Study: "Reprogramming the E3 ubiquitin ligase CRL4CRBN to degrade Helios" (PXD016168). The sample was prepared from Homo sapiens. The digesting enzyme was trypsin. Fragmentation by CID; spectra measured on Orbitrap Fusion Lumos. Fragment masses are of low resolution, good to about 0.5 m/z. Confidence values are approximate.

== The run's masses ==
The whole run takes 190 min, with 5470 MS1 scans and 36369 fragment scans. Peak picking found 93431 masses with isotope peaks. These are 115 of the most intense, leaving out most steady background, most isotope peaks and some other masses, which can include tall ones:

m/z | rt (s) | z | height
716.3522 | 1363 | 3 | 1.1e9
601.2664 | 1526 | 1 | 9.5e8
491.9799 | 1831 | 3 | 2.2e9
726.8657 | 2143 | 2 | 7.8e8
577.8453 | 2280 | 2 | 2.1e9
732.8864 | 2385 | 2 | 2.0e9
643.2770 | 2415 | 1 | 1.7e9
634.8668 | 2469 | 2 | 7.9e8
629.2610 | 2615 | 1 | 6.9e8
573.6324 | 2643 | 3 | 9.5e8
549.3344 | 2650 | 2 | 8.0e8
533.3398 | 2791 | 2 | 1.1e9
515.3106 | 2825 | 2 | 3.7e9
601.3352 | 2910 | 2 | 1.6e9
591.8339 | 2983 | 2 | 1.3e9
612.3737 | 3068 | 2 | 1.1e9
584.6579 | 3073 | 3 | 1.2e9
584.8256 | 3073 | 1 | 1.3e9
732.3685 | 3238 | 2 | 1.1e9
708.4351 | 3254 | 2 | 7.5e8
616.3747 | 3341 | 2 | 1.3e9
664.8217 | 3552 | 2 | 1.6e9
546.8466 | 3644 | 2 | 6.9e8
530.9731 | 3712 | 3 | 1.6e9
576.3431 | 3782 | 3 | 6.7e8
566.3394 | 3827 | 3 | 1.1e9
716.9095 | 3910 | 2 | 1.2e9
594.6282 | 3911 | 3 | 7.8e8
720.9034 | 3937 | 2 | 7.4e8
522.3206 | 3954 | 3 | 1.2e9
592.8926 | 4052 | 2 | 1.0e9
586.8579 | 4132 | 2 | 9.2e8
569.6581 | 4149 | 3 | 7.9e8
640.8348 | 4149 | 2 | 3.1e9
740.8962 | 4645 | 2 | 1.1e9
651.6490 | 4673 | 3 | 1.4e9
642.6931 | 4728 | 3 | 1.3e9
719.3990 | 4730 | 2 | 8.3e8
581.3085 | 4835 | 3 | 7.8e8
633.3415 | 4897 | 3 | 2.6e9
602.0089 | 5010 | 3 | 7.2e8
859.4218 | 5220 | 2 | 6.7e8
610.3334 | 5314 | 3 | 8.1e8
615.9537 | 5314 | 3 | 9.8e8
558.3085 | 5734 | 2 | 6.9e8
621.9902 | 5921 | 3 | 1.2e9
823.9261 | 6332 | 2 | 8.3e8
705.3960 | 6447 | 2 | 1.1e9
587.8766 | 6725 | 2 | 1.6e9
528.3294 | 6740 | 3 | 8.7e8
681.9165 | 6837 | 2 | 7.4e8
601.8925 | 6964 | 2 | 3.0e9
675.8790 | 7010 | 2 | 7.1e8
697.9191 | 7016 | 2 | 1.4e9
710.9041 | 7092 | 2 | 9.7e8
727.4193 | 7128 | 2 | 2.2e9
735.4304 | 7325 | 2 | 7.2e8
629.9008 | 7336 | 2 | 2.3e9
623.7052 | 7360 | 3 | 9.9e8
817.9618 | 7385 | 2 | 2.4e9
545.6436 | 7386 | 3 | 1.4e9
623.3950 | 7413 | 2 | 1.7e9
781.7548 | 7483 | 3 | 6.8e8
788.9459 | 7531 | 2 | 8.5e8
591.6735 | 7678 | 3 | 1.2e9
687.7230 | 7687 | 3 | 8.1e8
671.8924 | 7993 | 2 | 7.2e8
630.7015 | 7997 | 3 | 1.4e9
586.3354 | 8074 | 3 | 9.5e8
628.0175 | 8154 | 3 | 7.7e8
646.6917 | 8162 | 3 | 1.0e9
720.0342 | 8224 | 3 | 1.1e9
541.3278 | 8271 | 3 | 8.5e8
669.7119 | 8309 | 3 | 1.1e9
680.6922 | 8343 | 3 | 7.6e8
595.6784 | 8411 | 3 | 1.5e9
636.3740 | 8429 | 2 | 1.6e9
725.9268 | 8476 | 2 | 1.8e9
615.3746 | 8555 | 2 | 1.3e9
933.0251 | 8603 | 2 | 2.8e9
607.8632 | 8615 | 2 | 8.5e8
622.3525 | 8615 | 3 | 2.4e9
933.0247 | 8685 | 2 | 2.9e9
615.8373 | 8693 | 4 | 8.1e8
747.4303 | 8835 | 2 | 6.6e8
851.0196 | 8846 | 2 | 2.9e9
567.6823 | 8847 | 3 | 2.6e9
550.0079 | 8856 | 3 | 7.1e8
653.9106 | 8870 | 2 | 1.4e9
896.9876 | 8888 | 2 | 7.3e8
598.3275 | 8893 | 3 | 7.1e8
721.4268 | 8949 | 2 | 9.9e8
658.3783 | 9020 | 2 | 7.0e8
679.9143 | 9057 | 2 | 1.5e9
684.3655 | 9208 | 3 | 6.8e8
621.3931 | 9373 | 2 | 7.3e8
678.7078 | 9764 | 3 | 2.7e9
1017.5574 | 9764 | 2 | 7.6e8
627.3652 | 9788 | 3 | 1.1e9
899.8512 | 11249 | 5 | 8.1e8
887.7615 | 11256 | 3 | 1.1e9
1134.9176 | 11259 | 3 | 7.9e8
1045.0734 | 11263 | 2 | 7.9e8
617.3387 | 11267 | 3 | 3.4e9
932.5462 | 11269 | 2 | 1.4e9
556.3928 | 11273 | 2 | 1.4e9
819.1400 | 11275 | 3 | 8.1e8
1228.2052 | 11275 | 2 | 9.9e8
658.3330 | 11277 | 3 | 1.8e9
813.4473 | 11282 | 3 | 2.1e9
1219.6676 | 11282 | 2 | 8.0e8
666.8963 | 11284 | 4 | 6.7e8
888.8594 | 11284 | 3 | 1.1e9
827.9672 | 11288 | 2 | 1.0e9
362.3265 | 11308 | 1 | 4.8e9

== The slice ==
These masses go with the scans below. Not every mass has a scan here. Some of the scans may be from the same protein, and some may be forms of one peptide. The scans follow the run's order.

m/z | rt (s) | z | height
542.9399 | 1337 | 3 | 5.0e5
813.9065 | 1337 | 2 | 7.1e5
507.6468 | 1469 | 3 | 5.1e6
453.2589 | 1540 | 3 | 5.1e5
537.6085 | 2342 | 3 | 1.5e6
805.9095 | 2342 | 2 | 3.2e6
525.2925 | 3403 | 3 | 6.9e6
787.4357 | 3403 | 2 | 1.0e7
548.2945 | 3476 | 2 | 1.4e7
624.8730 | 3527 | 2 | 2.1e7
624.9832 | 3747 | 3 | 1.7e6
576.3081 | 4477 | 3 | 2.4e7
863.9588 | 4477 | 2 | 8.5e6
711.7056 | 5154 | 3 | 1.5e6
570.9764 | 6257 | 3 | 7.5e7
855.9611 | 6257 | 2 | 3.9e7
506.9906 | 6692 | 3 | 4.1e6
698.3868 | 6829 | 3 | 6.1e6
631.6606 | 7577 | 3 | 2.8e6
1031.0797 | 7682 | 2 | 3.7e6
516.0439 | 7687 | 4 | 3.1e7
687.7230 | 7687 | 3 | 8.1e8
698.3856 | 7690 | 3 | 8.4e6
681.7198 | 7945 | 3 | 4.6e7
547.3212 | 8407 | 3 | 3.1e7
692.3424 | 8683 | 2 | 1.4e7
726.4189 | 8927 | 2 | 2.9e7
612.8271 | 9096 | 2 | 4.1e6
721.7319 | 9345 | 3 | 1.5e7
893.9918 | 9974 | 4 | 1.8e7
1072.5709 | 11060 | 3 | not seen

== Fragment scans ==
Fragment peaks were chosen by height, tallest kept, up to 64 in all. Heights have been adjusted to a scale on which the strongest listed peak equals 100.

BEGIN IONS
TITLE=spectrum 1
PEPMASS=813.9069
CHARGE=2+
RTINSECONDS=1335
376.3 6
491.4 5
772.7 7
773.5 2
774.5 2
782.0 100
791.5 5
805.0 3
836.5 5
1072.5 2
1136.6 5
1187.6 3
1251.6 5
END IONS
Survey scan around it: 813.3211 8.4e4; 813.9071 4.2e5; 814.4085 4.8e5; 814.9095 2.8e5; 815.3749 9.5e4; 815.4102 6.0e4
Peptide matches:
1. (tmt)-GSLSM(ox)DQGDDK(tmt) [0.90]
Interpreted peaks: 376.3: y1, 1251.6: b10, 791.5: y5, 491.4: y2, 836.5: b6, 1136.6: b9, 805.0: p-18(2+), 774.5: y5-17, 773.5: y5-18

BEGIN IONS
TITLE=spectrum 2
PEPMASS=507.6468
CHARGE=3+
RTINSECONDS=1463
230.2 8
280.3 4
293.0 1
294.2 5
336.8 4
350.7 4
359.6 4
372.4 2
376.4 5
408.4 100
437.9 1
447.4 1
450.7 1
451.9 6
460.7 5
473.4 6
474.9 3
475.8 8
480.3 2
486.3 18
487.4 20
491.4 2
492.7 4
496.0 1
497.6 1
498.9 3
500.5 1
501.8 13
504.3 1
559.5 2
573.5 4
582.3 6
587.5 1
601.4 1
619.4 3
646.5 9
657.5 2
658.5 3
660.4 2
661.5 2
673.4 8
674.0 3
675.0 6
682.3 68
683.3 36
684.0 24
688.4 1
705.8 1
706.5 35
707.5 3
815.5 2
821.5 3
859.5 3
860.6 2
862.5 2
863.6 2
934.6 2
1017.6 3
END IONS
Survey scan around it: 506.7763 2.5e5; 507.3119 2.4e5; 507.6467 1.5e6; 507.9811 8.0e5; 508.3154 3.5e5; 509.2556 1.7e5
Peptide matches:
1. (tmt)-K(tmt)LDSDQK(tmt) [0.99]
Interpreted peaks: 408.4: b3(2+), 706.5: y4, 487.4: y2-17, 486.3: y2-18, 501.8: p-18(3+), 451.9: b4(2+), 376.4: y1, 294.2: b1(2+), 573.5: b6(2+), 350.7: b2(2+), 821.5: y5, 1017.6: b5, 619.4: y3, 707.5: y4 iso1, 934.6: y6, 815.5: b3

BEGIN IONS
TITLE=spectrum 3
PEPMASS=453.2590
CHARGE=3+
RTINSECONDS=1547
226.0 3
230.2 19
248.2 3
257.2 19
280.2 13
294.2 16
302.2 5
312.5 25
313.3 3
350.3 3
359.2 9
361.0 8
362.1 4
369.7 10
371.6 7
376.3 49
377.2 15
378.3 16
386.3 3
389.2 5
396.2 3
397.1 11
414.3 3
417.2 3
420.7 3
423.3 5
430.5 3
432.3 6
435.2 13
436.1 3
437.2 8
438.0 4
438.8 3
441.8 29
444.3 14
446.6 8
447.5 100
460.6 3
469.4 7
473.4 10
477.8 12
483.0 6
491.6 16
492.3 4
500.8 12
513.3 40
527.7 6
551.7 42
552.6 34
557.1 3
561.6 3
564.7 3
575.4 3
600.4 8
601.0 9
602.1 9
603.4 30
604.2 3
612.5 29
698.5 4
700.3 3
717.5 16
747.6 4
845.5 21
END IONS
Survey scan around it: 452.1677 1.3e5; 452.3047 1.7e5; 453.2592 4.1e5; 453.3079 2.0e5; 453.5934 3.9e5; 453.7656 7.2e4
Peptide matches:
1. (tmt)-FPENQHK(tmt) [0.99]
Interpreted peaks: 447.5: p-18(3+), 376.3: y1, 513.3: y2, 603.4: b3, 845.5: b5, 257.2: y2(2+), 378.3: y4(2+), 491.6: y6(2+) or b6(2+), 717.5: b4, 359.2: b4(2+) or y1-17, 423.3: b5(2+), 575.4: a3

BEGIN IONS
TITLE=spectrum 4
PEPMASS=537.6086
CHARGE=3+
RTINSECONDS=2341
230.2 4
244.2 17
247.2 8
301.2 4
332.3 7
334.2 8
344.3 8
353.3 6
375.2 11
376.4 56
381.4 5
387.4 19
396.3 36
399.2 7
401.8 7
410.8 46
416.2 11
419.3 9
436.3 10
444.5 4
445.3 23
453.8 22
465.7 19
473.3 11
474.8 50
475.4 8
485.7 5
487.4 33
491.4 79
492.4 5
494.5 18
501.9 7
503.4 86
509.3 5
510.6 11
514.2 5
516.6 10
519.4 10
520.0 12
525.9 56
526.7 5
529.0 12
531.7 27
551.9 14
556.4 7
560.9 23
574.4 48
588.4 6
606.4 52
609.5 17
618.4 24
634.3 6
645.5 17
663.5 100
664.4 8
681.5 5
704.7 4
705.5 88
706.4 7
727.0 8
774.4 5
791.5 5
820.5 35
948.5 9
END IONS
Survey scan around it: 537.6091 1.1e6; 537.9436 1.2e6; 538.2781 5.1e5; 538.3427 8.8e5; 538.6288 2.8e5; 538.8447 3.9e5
Against scan 1, this peptide measures about 16.00 Da lighter. Shared peaks include scan 1's y1, y2 and y5. Shifted by that mass: scan 1's b6 to 820.5.
Peptide matches:
1. (tmt)-GSLSMDQGDDK(tmt) [0.99]
Interpreted peaks: 663.5: y4, 705.5: b5, 503.4: b8(2+), 491.4: y2, 376.4: y1, 606.4: y3, 474.8: b7(2+), 574.4: b4, 410.8: b6(2+), 396.3: y5(2+), 820.5: b6, 487.4: b3, 531.7: p-18(3+), 618.4: b10(2+), 560.9: b9(2+), 453.8: y6(2+), 387.4: y5-18(2+), 494.5: b8-18(2+), 645.5: y4-18, 609.5: b10-18(2+), 551.9: b9-18(2+), 473.3: y2-18, 519.4: y7(2+), 948.5: b7, 344.3: b5-18(2+), 664.4: y4 iso1, 706.4: b5 iso1, 556.4: b4-18, 401.8: b6-18(2+), 332.3: y4(2+), 353.3: b5(2+), 588.4: y3-18, 791.5: y5, 774.4: y5-17, 492.4: y2 iso1

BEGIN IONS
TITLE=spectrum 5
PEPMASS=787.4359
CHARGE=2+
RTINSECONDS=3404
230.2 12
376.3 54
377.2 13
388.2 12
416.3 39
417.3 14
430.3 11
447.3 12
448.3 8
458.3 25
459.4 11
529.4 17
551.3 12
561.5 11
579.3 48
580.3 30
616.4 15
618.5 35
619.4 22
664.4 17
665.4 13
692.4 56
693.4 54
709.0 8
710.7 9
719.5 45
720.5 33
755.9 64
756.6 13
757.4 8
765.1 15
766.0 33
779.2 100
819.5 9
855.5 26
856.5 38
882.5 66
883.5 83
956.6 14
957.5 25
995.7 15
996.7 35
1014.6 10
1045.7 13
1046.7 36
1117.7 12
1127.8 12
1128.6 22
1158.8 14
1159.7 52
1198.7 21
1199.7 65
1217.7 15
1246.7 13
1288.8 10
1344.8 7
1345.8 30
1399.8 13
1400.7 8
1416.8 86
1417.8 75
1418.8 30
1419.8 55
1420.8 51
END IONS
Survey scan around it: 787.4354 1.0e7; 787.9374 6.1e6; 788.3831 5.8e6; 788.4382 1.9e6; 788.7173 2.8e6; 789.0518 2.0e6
Peptide matches:
1. (tmt)-GEYIYTGNAK(tmt) [0.99]
Interpreted peaks: 882.5: y6, 692.4: b4, 376.3: y1, 579.3: b3, 719.5: y5, 416.3: b2, 618.5: y4, 855.5: b5, 1198.7: b9, 664.4: a4, 995.7: y7, 956.6: b6, 417.3: b2 iso1, 1158.8: y8, 377.2: y1 iso1, 388.2: a2, 447.3: y2, 551.3: a3, 561.5: y3, 430.3: y2-17

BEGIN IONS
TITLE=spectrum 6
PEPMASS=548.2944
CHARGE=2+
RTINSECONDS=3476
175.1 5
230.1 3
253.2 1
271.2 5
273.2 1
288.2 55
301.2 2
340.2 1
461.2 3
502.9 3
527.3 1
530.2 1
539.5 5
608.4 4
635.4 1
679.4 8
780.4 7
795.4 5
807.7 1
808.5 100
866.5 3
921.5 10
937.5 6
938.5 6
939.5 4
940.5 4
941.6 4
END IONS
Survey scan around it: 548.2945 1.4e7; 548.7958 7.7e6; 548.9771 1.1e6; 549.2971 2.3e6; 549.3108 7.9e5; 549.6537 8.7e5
Peptide matches:
1. (tmt)-AC(cam)FAELR [0.99]
Interpreted peaks: 808.5: b5, 288.2: y2, 921.5: b6, 679.4: b4, 780.4: a5, 539.5: p-18(2+), 271.2: y2-17, 175.1: y1, 795.4: y6, 608.4: b3, 461.2: b2, 301.2: b1, 635.4: y5

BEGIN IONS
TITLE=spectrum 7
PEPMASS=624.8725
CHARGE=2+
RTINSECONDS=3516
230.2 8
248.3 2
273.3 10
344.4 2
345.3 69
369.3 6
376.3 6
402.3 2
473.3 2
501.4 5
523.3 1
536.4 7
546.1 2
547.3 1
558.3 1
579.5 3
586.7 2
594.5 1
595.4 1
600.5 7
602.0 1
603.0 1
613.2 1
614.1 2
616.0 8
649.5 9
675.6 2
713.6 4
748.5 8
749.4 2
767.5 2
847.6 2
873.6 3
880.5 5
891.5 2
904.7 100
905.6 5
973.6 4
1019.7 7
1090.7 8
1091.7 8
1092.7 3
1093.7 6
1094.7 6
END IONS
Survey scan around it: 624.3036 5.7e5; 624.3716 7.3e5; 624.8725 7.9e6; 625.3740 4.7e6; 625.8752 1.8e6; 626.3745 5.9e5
Peptide matches:
1. (tmt)-N(deam)GVVLC(cam)K(tmt) [0.98]
Interpreted peaks: 904.7: y6, 345.3: b1, 649.5: y3, 748.5: y4, 616.0: p-18(2+), 600.5: b4, 536.4: y2, 376.3: y1, 501.4: b3, 905.6: y6 iso1, 713.6: b5, 873.6: b6, 749.4: y4 iso1, 473.3: a3, 402.3: b2

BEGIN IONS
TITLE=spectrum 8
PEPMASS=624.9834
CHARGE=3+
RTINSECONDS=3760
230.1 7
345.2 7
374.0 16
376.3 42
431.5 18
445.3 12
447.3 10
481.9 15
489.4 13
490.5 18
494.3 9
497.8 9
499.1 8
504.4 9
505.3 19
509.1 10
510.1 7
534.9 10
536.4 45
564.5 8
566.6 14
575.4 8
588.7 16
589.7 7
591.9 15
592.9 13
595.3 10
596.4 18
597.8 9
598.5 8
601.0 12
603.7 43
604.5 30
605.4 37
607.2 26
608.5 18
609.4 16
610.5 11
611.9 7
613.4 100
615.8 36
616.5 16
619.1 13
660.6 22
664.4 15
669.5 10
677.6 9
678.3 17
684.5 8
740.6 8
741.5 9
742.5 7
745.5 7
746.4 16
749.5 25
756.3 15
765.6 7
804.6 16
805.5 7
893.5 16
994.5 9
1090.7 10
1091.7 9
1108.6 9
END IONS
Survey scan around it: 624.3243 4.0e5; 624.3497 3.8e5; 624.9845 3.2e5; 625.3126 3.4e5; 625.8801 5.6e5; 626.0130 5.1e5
Peptide matches:
1. (tmt)-N(deam)QC(cam)LFTNTQC(cam)K(tmt) [0.95]
Interpreted peaks: 536.4: y2, 376.3: y1, 605.4: a3 or b8(2+), 749.5: b10(2+), 660.6: b9-18(2+), 596.4: b8-18(2+), 746.4: b4, 893.5: b5, 481.9: y6-18(2+), 664.4: y3, 619.1: p-18(3+), 445.3: a2, 447.3: b5(2+), 669.5: b9(2+), 497.8: b6(2+), 1108.6: b7, 994.5: b6, 564.5: y7(2+), 611.9: y8-18(2+), 345.2: b1, 765.6: y4

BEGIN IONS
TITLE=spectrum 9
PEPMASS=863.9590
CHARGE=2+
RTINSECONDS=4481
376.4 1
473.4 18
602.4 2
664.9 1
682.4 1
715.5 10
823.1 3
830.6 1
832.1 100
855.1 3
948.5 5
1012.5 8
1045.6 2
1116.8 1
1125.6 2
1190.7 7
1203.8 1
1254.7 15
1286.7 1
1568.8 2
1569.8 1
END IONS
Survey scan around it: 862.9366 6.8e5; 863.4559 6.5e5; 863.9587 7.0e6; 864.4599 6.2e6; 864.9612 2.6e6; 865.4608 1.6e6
Peptide matches:
1. (tmt)-FM(ox)SASQDLEPK(tmt) [0.99]
Interpreted peaks: 473.4: y2, 1254.7: b9, 715.5: y4, 1012.5: b7, 855.1: p-18(2+), 1125.6: b8, 1045.6: y7, 602.4: y3, 682.4: b4, 376.4: y1

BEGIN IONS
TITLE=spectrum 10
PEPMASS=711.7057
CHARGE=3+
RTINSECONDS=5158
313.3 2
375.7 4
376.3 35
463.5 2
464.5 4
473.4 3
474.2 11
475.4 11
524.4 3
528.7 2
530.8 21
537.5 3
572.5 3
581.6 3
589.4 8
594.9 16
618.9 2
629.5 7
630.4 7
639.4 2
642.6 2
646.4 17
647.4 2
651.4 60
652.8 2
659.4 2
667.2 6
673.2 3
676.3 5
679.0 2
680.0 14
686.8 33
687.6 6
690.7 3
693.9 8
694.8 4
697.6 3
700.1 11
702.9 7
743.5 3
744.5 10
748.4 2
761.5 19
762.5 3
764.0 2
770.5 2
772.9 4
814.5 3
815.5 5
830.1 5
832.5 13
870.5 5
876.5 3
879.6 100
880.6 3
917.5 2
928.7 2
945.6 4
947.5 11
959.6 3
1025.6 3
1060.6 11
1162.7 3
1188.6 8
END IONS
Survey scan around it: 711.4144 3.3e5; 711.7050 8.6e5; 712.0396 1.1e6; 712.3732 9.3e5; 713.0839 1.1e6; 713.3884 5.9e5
Peptide matches:
1. (tmt)-QDC(cam)DQALQLADGNVK(tmt) [0.99]
Interpreted peaks: 879.6: b14(2+), 651.4: b9(2+), 376.3: y1, 686.8: b10(2+), 530.8: b7(2+), 761.5: y5, 646.4: y4, 594.9: b8(2+), 832.5: y6, 1060.6: b7, 475.4: y2, 947.5: b6, 474.2: b6(2+), 744.5: b11(2+) or y5-17, 589.4: y3, 1188.6: b8, 815.5: y6-17, 945.6: y7, 814.5: y6-18, 876.5: b5, 743.5: y5-18, 762.5: y5 iso1, 537.5: y8(2+), 647.4: y4 iso1, 748.4: b4

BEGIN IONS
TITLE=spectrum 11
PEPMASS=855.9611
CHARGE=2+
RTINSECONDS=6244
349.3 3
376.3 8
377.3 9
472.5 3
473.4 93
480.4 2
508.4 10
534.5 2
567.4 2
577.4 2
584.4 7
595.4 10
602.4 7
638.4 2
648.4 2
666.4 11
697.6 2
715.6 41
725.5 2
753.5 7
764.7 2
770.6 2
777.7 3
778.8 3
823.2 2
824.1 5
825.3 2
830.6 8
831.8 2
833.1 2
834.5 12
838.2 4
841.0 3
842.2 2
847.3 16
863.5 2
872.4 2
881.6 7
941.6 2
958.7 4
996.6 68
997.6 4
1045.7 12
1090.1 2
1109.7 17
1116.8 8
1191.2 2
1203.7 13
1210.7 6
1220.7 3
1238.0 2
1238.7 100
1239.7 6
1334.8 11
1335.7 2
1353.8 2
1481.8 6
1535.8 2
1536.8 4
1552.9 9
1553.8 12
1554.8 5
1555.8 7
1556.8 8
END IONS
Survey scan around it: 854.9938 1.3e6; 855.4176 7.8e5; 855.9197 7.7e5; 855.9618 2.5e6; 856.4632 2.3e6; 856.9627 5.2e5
Against scan 9, the neutral mass is about 16.00 Da lighter. Shared peaks include scan 9's y1, y2, y3, y4 and y7. Shifted by that mass: that scan's b4 to 666.4, b7 to 996.6, b8 to 1109.7, b9 to 1238.7.
Peptide matches:
1. (tmt)-FMSASQDLEPK(tmt) [0.99]
Interpreted peaks: 1238.7: b9, 473.4: y2, 996.6: b7, 715.6: y4, 1109.7: b8, 847.3: p-18(2+), 1203.7: y9, 1045.7: y7, 1334.8: y10, 666.4: b4, 508.4: b2, 595.4: b3, 377.3: b1, 376.3: y1, 830.6: y5, 1116.8: y8, 881.6: b6, 753.5: b5, 584.4: y3-18, 602.4: y3, 1210.7: a9, 1239.7: b9 iso1, 958.7: y6, 997.6: b7 iso1, 349.3: a1, 1220.7: b9-18, 648.4: b4-18, 1335.7: b10, 638.4: a4, 480.4: a2, 863.5: b6-18, 577.4: b3-18, 567.4: a3

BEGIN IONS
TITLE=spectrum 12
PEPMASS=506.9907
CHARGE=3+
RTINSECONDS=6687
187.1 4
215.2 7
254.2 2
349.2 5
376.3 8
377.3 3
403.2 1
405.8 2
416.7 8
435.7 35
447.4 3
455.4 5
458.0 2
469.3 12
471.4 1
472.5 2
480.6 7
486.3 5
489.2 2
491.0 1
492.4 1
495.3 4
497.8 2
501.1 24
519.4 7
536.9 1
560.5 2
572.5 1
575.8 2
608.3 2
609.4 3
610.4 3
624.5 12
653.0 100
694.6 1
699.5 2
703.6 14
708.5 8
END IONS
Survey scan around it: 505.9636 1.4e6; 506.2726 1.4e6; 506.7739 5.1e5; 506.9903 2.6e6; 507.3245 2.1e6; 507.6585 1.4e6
Peptide matches:
1. LTGPIQVIHLAK(tmt) [0.99]
Interpreted peaks: 653.0: y10(2+), 435.7: y10(3+), 501.1: p-18(3+), 703.6: y11(2+), 624.5: y9(2+), 469.3: y11(3+), 376.3: y1, 480.6: b9(2+), 215.2: b2, 519.4: y7(2+), 349.2: y4(2+), 455.4: y6(2+), 187.1: a2, 447.4: y2, 377.3: y1 iso1, 405.8: y5(2+)

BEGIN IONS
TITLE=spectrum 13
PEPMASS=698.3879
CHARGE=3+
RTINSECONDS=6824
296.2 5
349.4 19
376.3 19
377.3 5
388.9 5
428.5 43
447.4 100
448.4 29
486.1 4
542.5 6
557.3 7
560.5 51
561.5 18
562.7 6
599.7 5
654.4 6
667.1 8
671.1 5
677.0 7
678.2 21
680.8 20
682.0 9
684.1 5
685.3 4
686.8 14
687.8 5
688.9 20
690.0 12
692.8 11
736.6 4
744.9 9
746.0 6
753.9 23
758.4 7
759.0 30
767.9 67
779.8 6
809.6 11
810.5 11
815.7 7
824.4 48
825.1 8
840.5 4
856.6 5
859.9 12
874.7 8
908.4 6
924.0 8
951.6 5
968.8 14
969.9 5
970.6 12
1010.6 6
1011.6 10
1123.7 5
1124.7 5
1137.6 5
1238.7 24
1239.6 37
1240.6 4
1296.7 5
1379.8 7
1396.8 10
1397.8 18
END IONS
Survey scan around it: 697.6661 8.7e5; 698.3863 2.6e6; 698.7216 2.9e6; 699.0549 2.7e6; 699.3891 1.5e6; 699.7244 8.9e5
Peptide matches:
1. (tmt)-VW(diox)YVSNIDGTHIAK(tmt) [0.75]
Interpreted peaks: 447.4: y2, 767.9: b11(2+), 560.5: y3, 824.4: b12(2+), 428.5: y6(2+), 448.4: y2 iso1, 1238.7: b8, 376.3: y1, 349.4: y4(2+), 561.5: y3 iso1, 859.9: b13(2+), 970.6: y7, 809.6: b4, 1396.8: b10, 1379.8: b10-17, 1010.6: b6, 599.7: y9(2+), 1123.7: b7, 377.3: y1 iso1, 486.1: y7(2+)

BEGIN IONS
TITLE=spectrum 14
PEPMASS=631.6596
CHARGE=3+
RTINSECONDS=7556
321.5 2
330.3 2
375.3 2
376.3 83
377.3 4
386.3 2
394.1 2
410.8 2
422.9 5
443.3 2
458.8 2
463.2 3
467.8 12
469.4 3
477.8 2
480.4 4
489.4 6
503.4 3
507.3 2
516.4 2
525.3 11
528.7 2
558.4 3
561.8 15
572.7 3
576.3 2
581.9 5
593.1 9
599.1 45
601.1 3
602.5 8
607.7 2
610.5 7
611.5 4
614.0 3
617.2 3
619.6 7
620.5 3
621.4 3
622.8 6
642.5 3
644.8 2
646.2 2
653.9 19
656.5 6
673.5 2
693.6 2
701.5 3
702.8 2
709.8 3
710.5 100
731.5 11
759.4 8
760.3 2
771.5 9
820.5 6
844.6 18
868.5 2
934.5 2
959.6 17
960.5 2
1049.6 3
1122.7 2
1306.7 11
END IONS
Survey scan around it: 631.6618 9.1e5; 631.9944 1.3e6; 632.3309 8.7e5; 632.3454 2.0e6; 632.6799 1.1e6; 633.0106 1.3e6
Peptide matches:
1. (tmt)-TTAVEIDYDS(ph)LK(tmt) [0.95]
Interpreted peaks: 710.5: b11-98(2+), 376.3: y1, 599.1: p-98(3+), 653.9: b10-98(2+), 844.6: b6, 959.6: b7, 561.8: b8(2+), 467.8: y5(2+), 731.5: b5, 525.3: y6(2+), 1306.7: b10-98, 771.5: y4, 759.4: b11(2+), 602.5: b4, 489.4: y2, 656.5: y3, 581.9: y7(2+), 422.9: b6(2+), 480.4: b7(2+), 377.3: y1 iso1, 558.4: y3-98, 503.4: b3, 1049.6: y6, 673.5: y4-98, 934.5: y5, 960.5: b7 iso1, 1122.7: b8

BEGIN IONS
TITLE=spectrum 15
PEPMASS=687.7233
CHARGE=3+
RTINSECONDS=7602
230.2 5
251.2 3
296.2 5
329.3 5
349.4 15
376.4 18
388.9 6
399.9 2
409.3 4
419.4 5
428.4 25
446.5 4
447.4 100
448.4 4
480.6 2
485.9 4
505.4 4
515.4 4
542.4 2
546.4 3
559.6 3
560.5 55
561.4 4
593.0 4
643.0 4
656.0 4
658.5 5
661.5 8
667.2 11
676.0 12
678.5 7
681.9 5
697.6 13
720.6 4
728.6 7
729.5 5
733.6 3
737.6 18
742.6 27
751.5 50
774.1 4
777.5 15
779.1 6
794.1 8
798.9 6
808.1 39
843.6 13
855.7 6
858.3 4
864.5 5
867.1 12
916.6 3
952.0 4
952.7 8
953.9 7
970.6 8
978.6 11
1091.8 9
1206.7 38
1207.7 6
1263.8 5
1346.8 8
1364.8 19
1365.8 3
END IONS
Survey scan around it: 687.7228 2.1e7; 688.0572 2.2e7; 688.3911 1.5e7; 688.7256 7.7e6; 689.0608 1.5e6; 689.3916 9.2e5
Peptide matches:
1. (tmt)-VWYVSNIDGTHIAK(tmt) [0.99]
Interpreted peaks: 447.4: y2, 560.5: y3, 751.5: b11(2+), 808.1: b12(2+), 1206.7: b8, 742.6: b11-18(2+), 428.4: y6(2+), 1364.8: b10, 376.4: y1, 349.4: y4(2+), 777.5: b4, 843.6: b13(2+), 697.6: y4, 867.1: y13(2+), 978.6: b6, 1091.8: b7, 970.6: y7, 952.7: y7-18, 1346.8: b10-18, 678.5: b3, 1207.7: b8 iso1, 855.7: y6, 329.3: b1, 1263.8: b9, 864.5: b5, 448.4: y2 iso1, 485.9: y7(2+), 515.4: b2, 561.4: y3 iso1, 774.1: y12(2+), 643.0: y10(2+), 1365.8: b10 iso1, 546.4: b7(2+)

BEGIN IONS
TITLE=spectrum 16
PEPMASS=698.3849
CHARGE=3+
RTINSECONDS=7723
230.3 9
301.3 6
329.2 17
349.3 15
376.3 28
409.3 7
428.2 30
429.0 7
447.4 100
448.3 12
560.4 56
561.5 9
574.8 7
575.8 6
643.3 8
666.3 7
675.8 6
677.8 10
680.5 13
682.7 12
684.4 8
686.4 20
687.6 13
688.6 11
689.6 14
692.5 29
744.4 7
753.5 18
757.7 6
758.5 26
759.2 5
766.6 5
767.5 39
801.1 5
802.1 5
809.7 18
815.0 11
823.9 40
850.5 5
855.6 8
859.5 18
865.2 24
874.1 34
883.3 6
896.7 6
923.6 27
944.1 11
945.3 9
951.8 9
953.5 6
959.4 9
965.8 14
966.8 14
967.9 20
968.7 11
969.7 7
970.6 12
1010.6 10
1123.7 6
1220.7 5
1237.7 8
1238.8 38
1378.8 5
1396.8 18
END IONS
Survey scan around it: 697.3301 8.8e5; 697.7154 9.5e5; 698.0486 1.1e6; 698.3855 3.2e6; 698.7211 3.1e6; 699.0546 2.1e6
Relative to scan 15, this peptide measures about 31.98 Da heavier. Shared peaks include scan 15's b1, y1, y2, y3, y4(2+), y6, y6(2+) and y7. Shifted by that mass: that scan's b5 to 896.7, b6 to 1010.6, b7 to 1123.7, b8 to 1238.8, b10 to 1396.8.
Peptide matches:
1. (tmt)-VW(diox)YVSNIDGTHIAK(tmt) [0.85]
Interpreted peaks: 447.4: y2, 560.4: y3, 823.9: b12(2+), 767.5: b11(2+), 1238.8: b8, 874.1: y13-18(2+), 428.2: y6(2+), 376.3: y1, 758.5: b11-18(2+), 859.5: b13(2+), 1396.8: b10, 329.2: b1, 349.3: y4(2+), 680.5: y4-17, 448.3: y2 iso1, 970.6: y7, 815.0: b12-18(2+), 1010.6: b6, 561.5: y3 iso1, 855.6: y6, 301.3: a1, 896.7: b5, 883.3: y13(2+), 953.5: y7-17, 1123.7: b7, 1378.8: b10-18, 1220.7: b8-18, 850.5: b13-18(2+)

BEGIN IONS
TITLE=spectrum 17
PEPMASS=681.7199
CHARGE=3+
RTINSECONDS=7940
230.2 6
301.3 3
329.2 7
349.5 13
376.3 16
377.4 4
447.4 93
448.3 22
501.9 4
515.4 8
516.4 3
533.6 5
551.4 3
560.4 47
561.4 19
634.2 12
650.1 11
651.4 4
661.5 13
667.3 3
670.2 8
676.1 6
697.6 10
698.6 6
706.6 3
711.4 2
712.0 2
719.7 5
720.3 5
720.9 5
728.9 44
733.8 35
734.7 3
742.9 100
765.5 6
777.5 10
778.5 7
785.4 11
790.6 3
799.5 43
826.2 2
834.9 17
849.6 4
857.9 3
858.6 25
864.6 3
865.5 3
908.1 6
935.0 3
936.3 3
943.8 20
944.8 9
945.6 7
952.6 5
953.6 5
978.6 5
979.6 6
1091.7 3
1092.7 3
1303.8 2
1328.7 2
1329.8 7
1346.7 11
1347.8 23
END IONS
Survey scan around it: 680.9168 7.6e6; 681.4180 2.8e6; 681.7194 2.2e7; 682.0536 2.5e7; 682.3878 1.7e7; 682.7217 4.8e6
Relative to scan 15, this peptide measures about 18.01 Da lighter. Recurring here: scan 15's b5, b6, b7, y1, y2, y3, y4 and y4(2+). Shifted by that mass, divided by the ion's charge: scan 15's b10 to 1346.7, b11(2+) to 742.9, b13(2+) to 834.9, y7 to 952.6, y10(2+) to 634.2.
Peptide matches:
1. (tmt)-VWYVSNID(-h2o)GTHIAK(tmt) [0.50]
2. (tmt)-VWYVSNIDGT(-h2o)HIAK(tmt) [0.40]
Interpreted peaks, taking the likeliest candidate: 742.9: b11(2+), 447.4: y2, 560.4: y3, 733.8: b11-18(2+) or b11-17(2+), 1347.8: y11-18, 448.3: y2 iso1, 561.4: y3 iso1, 834.9: b13(2+), 376.3: y1, 349.5: y4(2+), 634.2: y10(2+), 1346.7: b10, 697.6: y4, 777.5: b4, 515.4: b2, 329.2: b1, 698.6: y4 iso1, 952.6: y7, 978.6: b6, 377.4: y1 iso1, 516.4: b2 iso1, 301.3: a1, 864.6: b5, 1091.7: b7, 1328.7: b10-18

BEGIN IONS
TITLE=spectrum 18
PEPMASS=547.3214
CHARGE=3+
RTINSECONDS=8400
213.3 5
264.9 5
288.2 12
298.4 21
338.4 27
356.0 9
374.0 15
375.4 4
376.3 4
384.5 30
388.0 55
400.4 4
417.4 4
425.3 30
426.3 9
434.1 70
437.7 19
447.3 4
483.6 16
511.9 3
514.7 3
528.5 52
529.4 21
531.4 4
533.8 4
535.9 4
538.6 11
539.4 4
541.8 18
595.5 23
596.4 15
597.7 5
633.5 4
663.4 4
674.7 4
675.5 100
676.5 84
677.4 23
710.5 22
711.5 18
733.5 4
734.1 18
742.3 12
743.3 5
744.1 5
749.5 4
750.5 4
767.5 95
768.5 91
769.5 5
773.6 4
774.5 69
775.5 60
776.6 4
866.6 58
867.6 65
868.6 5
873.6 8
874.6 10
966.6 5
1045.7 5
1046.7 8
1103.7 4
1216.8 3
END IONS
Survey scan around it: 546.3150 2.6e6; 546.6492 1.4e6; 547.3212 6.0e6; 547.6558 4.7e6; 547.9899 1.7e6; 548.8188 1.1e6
Peptide matches:
1. (tmt)-GLQFVVGDGLHLR [0.99]
Interpreted peaks: 675.5: b4, 767.5: y7, 434.1: y8(2+), 774.5: b5, 866.6: y8, 388.0: b5(2+), 528.5: b3, 384.5: y7(2+), 425.3: y3, 338.4: b4(2+), 595.5: y5, 710.5: y6, 298.4: y5(2+), 529.4: b3 iso1, 437.7: b6(2+), 483.6: y9(2+), 288.2: y2, 538.6: y4, 426.3: y3 iso1, 356.0: y6(2+), 873.6: b6, 213.3: y3(2+), 1045.7: b8, 400.4: b2, 749.5: y7-18, 539.4: y4 iso1, 375.4: y7-18(2+), 733.5: b12(2+)

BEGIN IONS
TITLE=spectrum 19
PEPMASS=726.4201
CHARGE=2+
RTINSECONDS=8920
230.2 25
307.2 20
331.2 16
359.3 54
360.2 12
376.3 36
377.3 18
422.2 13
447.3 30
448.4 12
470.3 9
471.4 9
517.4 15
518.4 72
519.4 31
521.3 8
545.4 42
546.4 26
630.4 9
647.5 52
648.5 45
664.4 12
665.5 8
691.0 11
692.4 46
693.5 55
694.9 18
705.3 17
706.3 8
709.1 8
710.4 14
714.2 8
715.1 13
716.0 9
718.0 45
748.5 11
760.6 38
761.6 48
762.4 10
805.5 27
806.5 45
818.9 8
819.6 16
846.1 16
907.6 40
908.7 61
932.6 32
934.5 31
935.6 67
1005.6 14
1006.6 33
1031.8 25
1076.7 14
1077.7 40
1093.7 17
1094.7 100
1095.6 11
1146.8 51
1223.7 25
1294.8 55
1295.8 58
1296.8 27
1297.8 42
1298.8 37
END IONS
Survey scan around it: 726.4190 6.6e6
Peptide matches:
1. (tmt)-EWFLQ(deam)AAK(tmt) [0.99]
Interpreted peaks: 518.4: y3, 359.3: b1, 647.5: y4, 692.4: b3, 545.4: b2, 907.6: y6, 760.6: y5, 376.3: y1, 519.4: y3 iso1, 934.5: b5, 447.3: y2, 805.5: b4, 1093.7: y7, 331.2: a1, 517.4: a2, 1005.6: b6, 1076.7: b7 or y7-17, 360.2: b1 iso1, 664.4: a3, 448.4: y2 iso1, 630.4: y4-17

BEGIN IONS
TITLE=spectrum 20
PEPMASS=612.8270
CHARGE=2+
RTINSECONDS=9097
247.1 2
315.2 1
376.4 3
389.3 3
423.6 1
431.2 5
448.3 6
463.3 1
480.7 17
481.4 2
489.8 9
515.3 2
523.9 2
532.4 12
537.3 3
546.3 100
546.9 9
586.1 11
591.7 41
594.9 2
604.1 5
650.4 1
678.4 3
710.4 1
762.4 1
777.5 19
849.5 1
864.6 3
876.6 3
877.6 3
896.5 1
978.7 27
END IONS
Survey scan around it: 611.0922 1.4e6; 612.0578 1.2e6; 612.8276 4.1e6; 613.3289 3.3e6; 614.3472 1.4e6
Relative to scan 15, the neutral mass is about 836.51 Da lighter. Shared peaks include scan 15's b2, b3, b4, b5 and b6.
Peptide matches:
1. (tmt)-VWYVSNID [0.99]
Interpreted peaks: 978.7: b6, 777.5: b4, 448.3: y4, 431.2: y4-17, 864.6: b5, 678.4: b3, 247.1: y2, 515.3: b2, 650.4: a3

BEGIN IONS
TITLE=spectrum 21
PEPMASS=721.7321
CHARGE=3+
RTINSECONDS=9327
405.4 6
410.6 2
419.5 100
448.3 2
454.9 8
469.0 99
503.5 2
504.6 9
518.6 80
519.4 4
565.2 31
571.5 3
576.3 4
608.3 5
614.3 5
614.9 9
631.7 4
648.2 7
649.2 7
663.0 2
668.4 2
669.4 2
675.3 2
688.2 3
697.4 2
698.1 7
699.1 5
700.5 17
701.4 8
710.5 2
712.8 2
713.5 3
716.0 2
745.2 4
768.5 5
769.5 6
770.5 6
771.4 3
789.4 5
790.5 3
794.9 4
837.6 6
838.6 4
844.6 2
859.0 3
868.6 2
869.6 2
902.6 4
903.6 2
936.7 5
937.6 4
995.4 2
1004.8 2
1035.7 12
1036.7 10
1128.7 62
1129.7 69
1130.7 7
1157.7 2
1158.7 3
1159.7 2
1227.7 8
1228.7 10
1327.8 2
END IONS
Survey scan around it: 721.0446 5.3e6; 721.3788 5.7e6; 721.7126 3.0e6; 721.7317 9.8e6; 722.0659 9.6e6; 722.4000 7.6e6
Peptide matches:
1. (tmt)-EVLEHVVPELNVQC(cam)LR [0.99]
Interpreted peaks: 419.5: b5(2+), 469.0: b6(2+), 518.6: b7(2+), 1128.7: y9, 565.2: y9(2+), 700.5: b4, 1035.7: b7, 1036.7: b7 iso1, 701.4: b4 iso1, 1227.7: y10, 837.6: b5, 936.7: b6, 789.4: y6, 745.2: b11(2+), 838.6: b5 iso1, 937.6: b6 iso1, 902.6: y7, 576.3: y4, 790.5: y6 iso1, 571.5: b3, 903.6: y7 iso1, 448.3: y3

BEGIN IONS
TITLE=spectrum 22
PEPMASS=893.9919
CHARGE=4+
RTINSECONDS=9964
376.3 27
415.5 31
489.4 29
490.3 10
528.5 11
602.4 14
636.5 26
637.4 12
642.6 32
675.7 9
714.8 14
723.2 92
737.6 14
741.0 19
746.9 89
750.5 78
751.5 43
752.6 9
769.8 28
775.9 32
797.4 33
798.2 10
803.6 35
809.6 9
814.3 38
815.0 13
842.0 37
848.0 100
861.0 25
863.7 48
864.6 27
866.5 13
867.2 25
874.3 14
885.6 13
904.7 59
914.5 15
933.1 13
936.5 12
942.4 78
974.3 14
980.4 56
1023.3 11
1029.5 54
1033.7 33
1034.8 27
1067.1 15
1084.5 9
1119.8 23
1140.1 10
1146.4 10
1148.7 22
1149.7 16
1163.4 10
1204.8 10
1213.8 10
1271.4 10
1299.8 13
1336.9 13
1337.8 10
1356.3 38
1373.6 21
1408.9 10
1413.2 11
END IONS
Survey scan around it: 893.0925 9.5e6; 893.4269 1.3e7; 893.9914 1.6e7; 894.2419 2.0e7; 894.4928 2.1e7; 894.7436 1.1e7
Peptide matches:
1. (tmt)-K(tmt)IEPELDGSAQVTSHDASTN(deam)GLINFIK(tmt) [0.55]
2. (tmt)-K(tmt)IEPELDGSAQVTSHDASTNGLIN(deam)FIK(tmt) [0.35]
Interpreted peaks, taking the likeliest candidate: 750.5: y4, 863.7: b12(2+) or y5, 751.5: y4 iso1, 814.3: b11(2+), 1033.7: y7, 642.6: b7(2+), 415.5: b3(2+), 489.4: y2, 376.3: y1, 1034.8: y7 iso1, 636.5: y3, 1148.7: y8, 1149.7: y8 iso1, 914.5: b13(2+), 874.3: y14(2+), 974.3: y16(2+), 1336.9: y10, 637.4: y3 iso1, 528.5: b5(2+), 490.3: y2 iso1, 1337.8: y10 iso1

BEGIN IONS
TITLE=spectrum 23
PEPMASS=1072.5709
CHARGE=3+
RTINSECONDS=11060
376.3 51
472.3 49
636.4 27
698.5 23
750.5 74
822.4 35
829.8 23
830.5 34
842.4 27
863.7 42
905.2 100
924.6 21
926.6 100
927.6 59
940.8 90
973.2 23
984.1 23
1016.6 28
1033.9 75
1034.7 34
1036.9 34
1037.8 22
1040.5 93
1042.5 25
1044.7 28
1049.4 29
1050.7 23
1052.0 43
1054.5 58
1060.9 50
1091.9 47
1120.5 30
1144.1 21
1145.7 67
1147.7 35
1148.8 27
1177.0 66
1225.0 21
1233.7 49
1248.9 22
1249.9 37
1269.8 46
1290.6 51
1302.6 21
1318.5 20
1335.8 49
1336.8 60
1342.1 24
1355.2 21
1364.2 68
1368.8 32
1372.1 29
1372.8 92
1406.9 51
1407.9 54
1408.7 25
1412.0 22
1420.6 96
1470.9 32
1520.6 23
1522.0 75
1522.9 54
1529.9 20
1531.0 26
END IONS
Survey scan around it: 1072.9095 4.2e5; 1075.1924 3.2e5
Peptide matches:
1. (tmt)-IEPELDGSAQVTSHDASTN(deam)GLINFIK(tmt) [0.95]
Interpreted peaks: 905.2: b15(2+), 926.6: b6, 1420.6: b25(2+), 1372.8: y24(2+), 940.8: b16(2+), 1033.9: y7, 750.5: y4, 1364.2: b24(2+), 1145.7: y20(2+), 1177.0: b21(2+), 1336.8: y10, 927.6: b6 iso1, 1407.9: y11, 1522.9: y12, 376.3: y1, 1290.6: b23(2+), 1233.7: b22(2+), 472.3: b2, 1091.9: b19(2+), 1269.8: b10, 863.7: y5, 1249.9: y9, 830.5: y13(2+), 1368.8: b11, 1120.5: b20(2+), 1016.6: y7-17, 636.4: y3, 1042.5: a8, 698.5: b4, 984.1: b17(2+), 1412.0: b25-18(2+), 1355.2: b24-18(2+), 1225.0: b22-18(2+), 924.6: y15(2+)

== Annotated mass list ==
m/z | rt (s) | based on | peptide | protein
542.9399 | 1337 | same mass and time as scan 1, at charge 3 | (tmt)-GSLSM(ox)DQGDDK(tmt) | SIPA1L1
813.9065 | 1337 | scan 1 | (tmt)-GSLSM(ox)DQGDDK(tmt) | SIPA1L1
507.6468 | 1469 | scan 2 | (tmt)-K(tmt)LDSDQK(tmt) | ZNF346
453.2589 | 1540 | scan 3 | (tmt)-FPENQHK(tmt) | ARHGEF6
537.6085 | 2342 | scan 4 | (tmt)-GSLSMDQGDDK(tmt) | SIPA1L1
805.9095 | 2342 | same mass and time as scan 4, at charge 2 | (tmt)-GSLSMDQGDDK(tmt) | SIPA1L1
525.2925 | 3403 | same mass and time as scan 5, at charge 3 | (tmt)-GEYIYTGNAK(tmt) | RBBP5
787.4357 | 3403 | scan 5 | (tmt)-GEYIYTGNAK(tmt) | RBBP5
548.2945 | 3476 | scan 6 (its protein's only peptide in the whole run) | (tmt)-AC(cam)FAELR | OAS3 (rests on one peptide)
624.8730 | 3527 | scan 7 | (tmt)-N(deam)GVVLC(cam)K(tmt) | ARHGEF6
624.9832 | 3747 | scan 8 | (tmt)-N(deam)QC(cam)LFTNTQC(cam)K(tmt) | ZNF346
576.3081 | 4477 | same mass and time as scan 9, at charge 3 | (tmt)-FM(ox)SASQDLEPK(tmt) | FYB1
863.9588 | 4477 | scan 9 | (tmt)-FM(ox)SASQDLEPK(tmt) | FYB1
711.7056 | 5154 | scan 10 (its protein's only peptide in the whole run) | (tmt)-QDC(cam)DQALQLADGNVK(tmt) | SPAG1 (rests on one peptide)
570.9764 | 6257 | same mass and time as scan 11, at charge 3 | (tmt)-FMSASQDLEPK(tmt) | FYB1
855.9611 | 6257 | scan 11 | (tmt)-FMSASQDLEPK(tmt) | FYB1
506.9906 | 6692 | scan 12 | LTGPIQVIHLAK(tmt) | FYB1
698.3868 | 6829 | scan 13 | (tmt)-VW(diox)YVSNIDGTHIAK(tmt) (uncertain) | GPI, if the peptide is right
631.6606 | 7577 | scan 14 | (tmt)-TTAVEIDYDS(ph)LK(tmt) | FYB1
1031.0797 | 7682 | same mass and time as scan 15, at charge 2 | (tmt)-VWYVSNIDGTHIAK(tmt) | GPI
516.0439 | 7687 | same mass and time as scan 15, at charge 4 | (tmt)-VWYVSNIDGTHIAK(tmt) | GPI
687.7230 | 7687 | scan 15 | (tmt)-VWYVSNIDGTHIAK(tmt) | GPI
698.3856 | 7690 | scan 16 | (tmt)-VW(diox)YVSNIDGTHIAK(tmt) | GPI
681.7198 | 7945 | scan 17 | (tmt)-VWYVSNID(-h2o)GTHIAK(tmt) (site uncertain) | GPI
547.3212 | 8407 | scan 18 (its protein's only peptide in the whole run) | (tmt)-GLQFVVGDGLHLR | UBE3D (rests on one peptide)
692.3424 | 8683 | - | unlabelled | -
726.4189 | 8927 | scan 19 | (tmt)-EWFLQ(deam)AAK(tmt) | GPI
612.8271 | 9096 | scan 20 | (tmt)-VWYVSNID | GPI
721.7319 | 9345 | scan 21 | (tmt)-EVLEHVVPELNVQC(cam)LR | SIPA1L1
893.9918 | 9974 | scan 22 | (tmt)-K(tmt)IEPELDGSAQVTSHDASTN(deam)GLINFIK(tmt) (site uncertain) | GPI
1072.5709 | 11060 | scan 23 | (tmt)-IEPELDGSAQVTSHDASTN(deam)GLINFIK(tmt) | GPI

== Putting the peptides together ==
- Scans 1, 4 and 21: 2 peptides of Signal-induced proliferation-associated 1-like protein 1 (SIPA1L1, O43166). These scans cover residues 396-406 and 572-587 of its 1804 residues.
- Scans 2 and 8: 2 peptides of Zinc finger protein 346 (ZNF346, Q9UL40). These scans cover residues 66-76 and 119-125 of its 294 residues.
- Scans 3 and 7: 2 peptides of Rho guanine nucleotide exchange factor 6 (ARHGEF6, Q15052). These scans cover residues 37-43 and 309-315 of its 776 residues.
- Scans 9, 11, 12 and 14: 3 peptides of FYN-binding protein 1 (FYB1, O15117). These scans cover residues 180-190, 506-517 and 564-575 of its 783 residues.
- Scans 15, 16, 17, 19, 20, 22 and 23: 5 peptides of Glucose-6-phosphate isomerase (GPI, P06744). These scans cover residues 181-194, 227-234 and 524-550 of its 558 residues. Scan 13 may belong here too.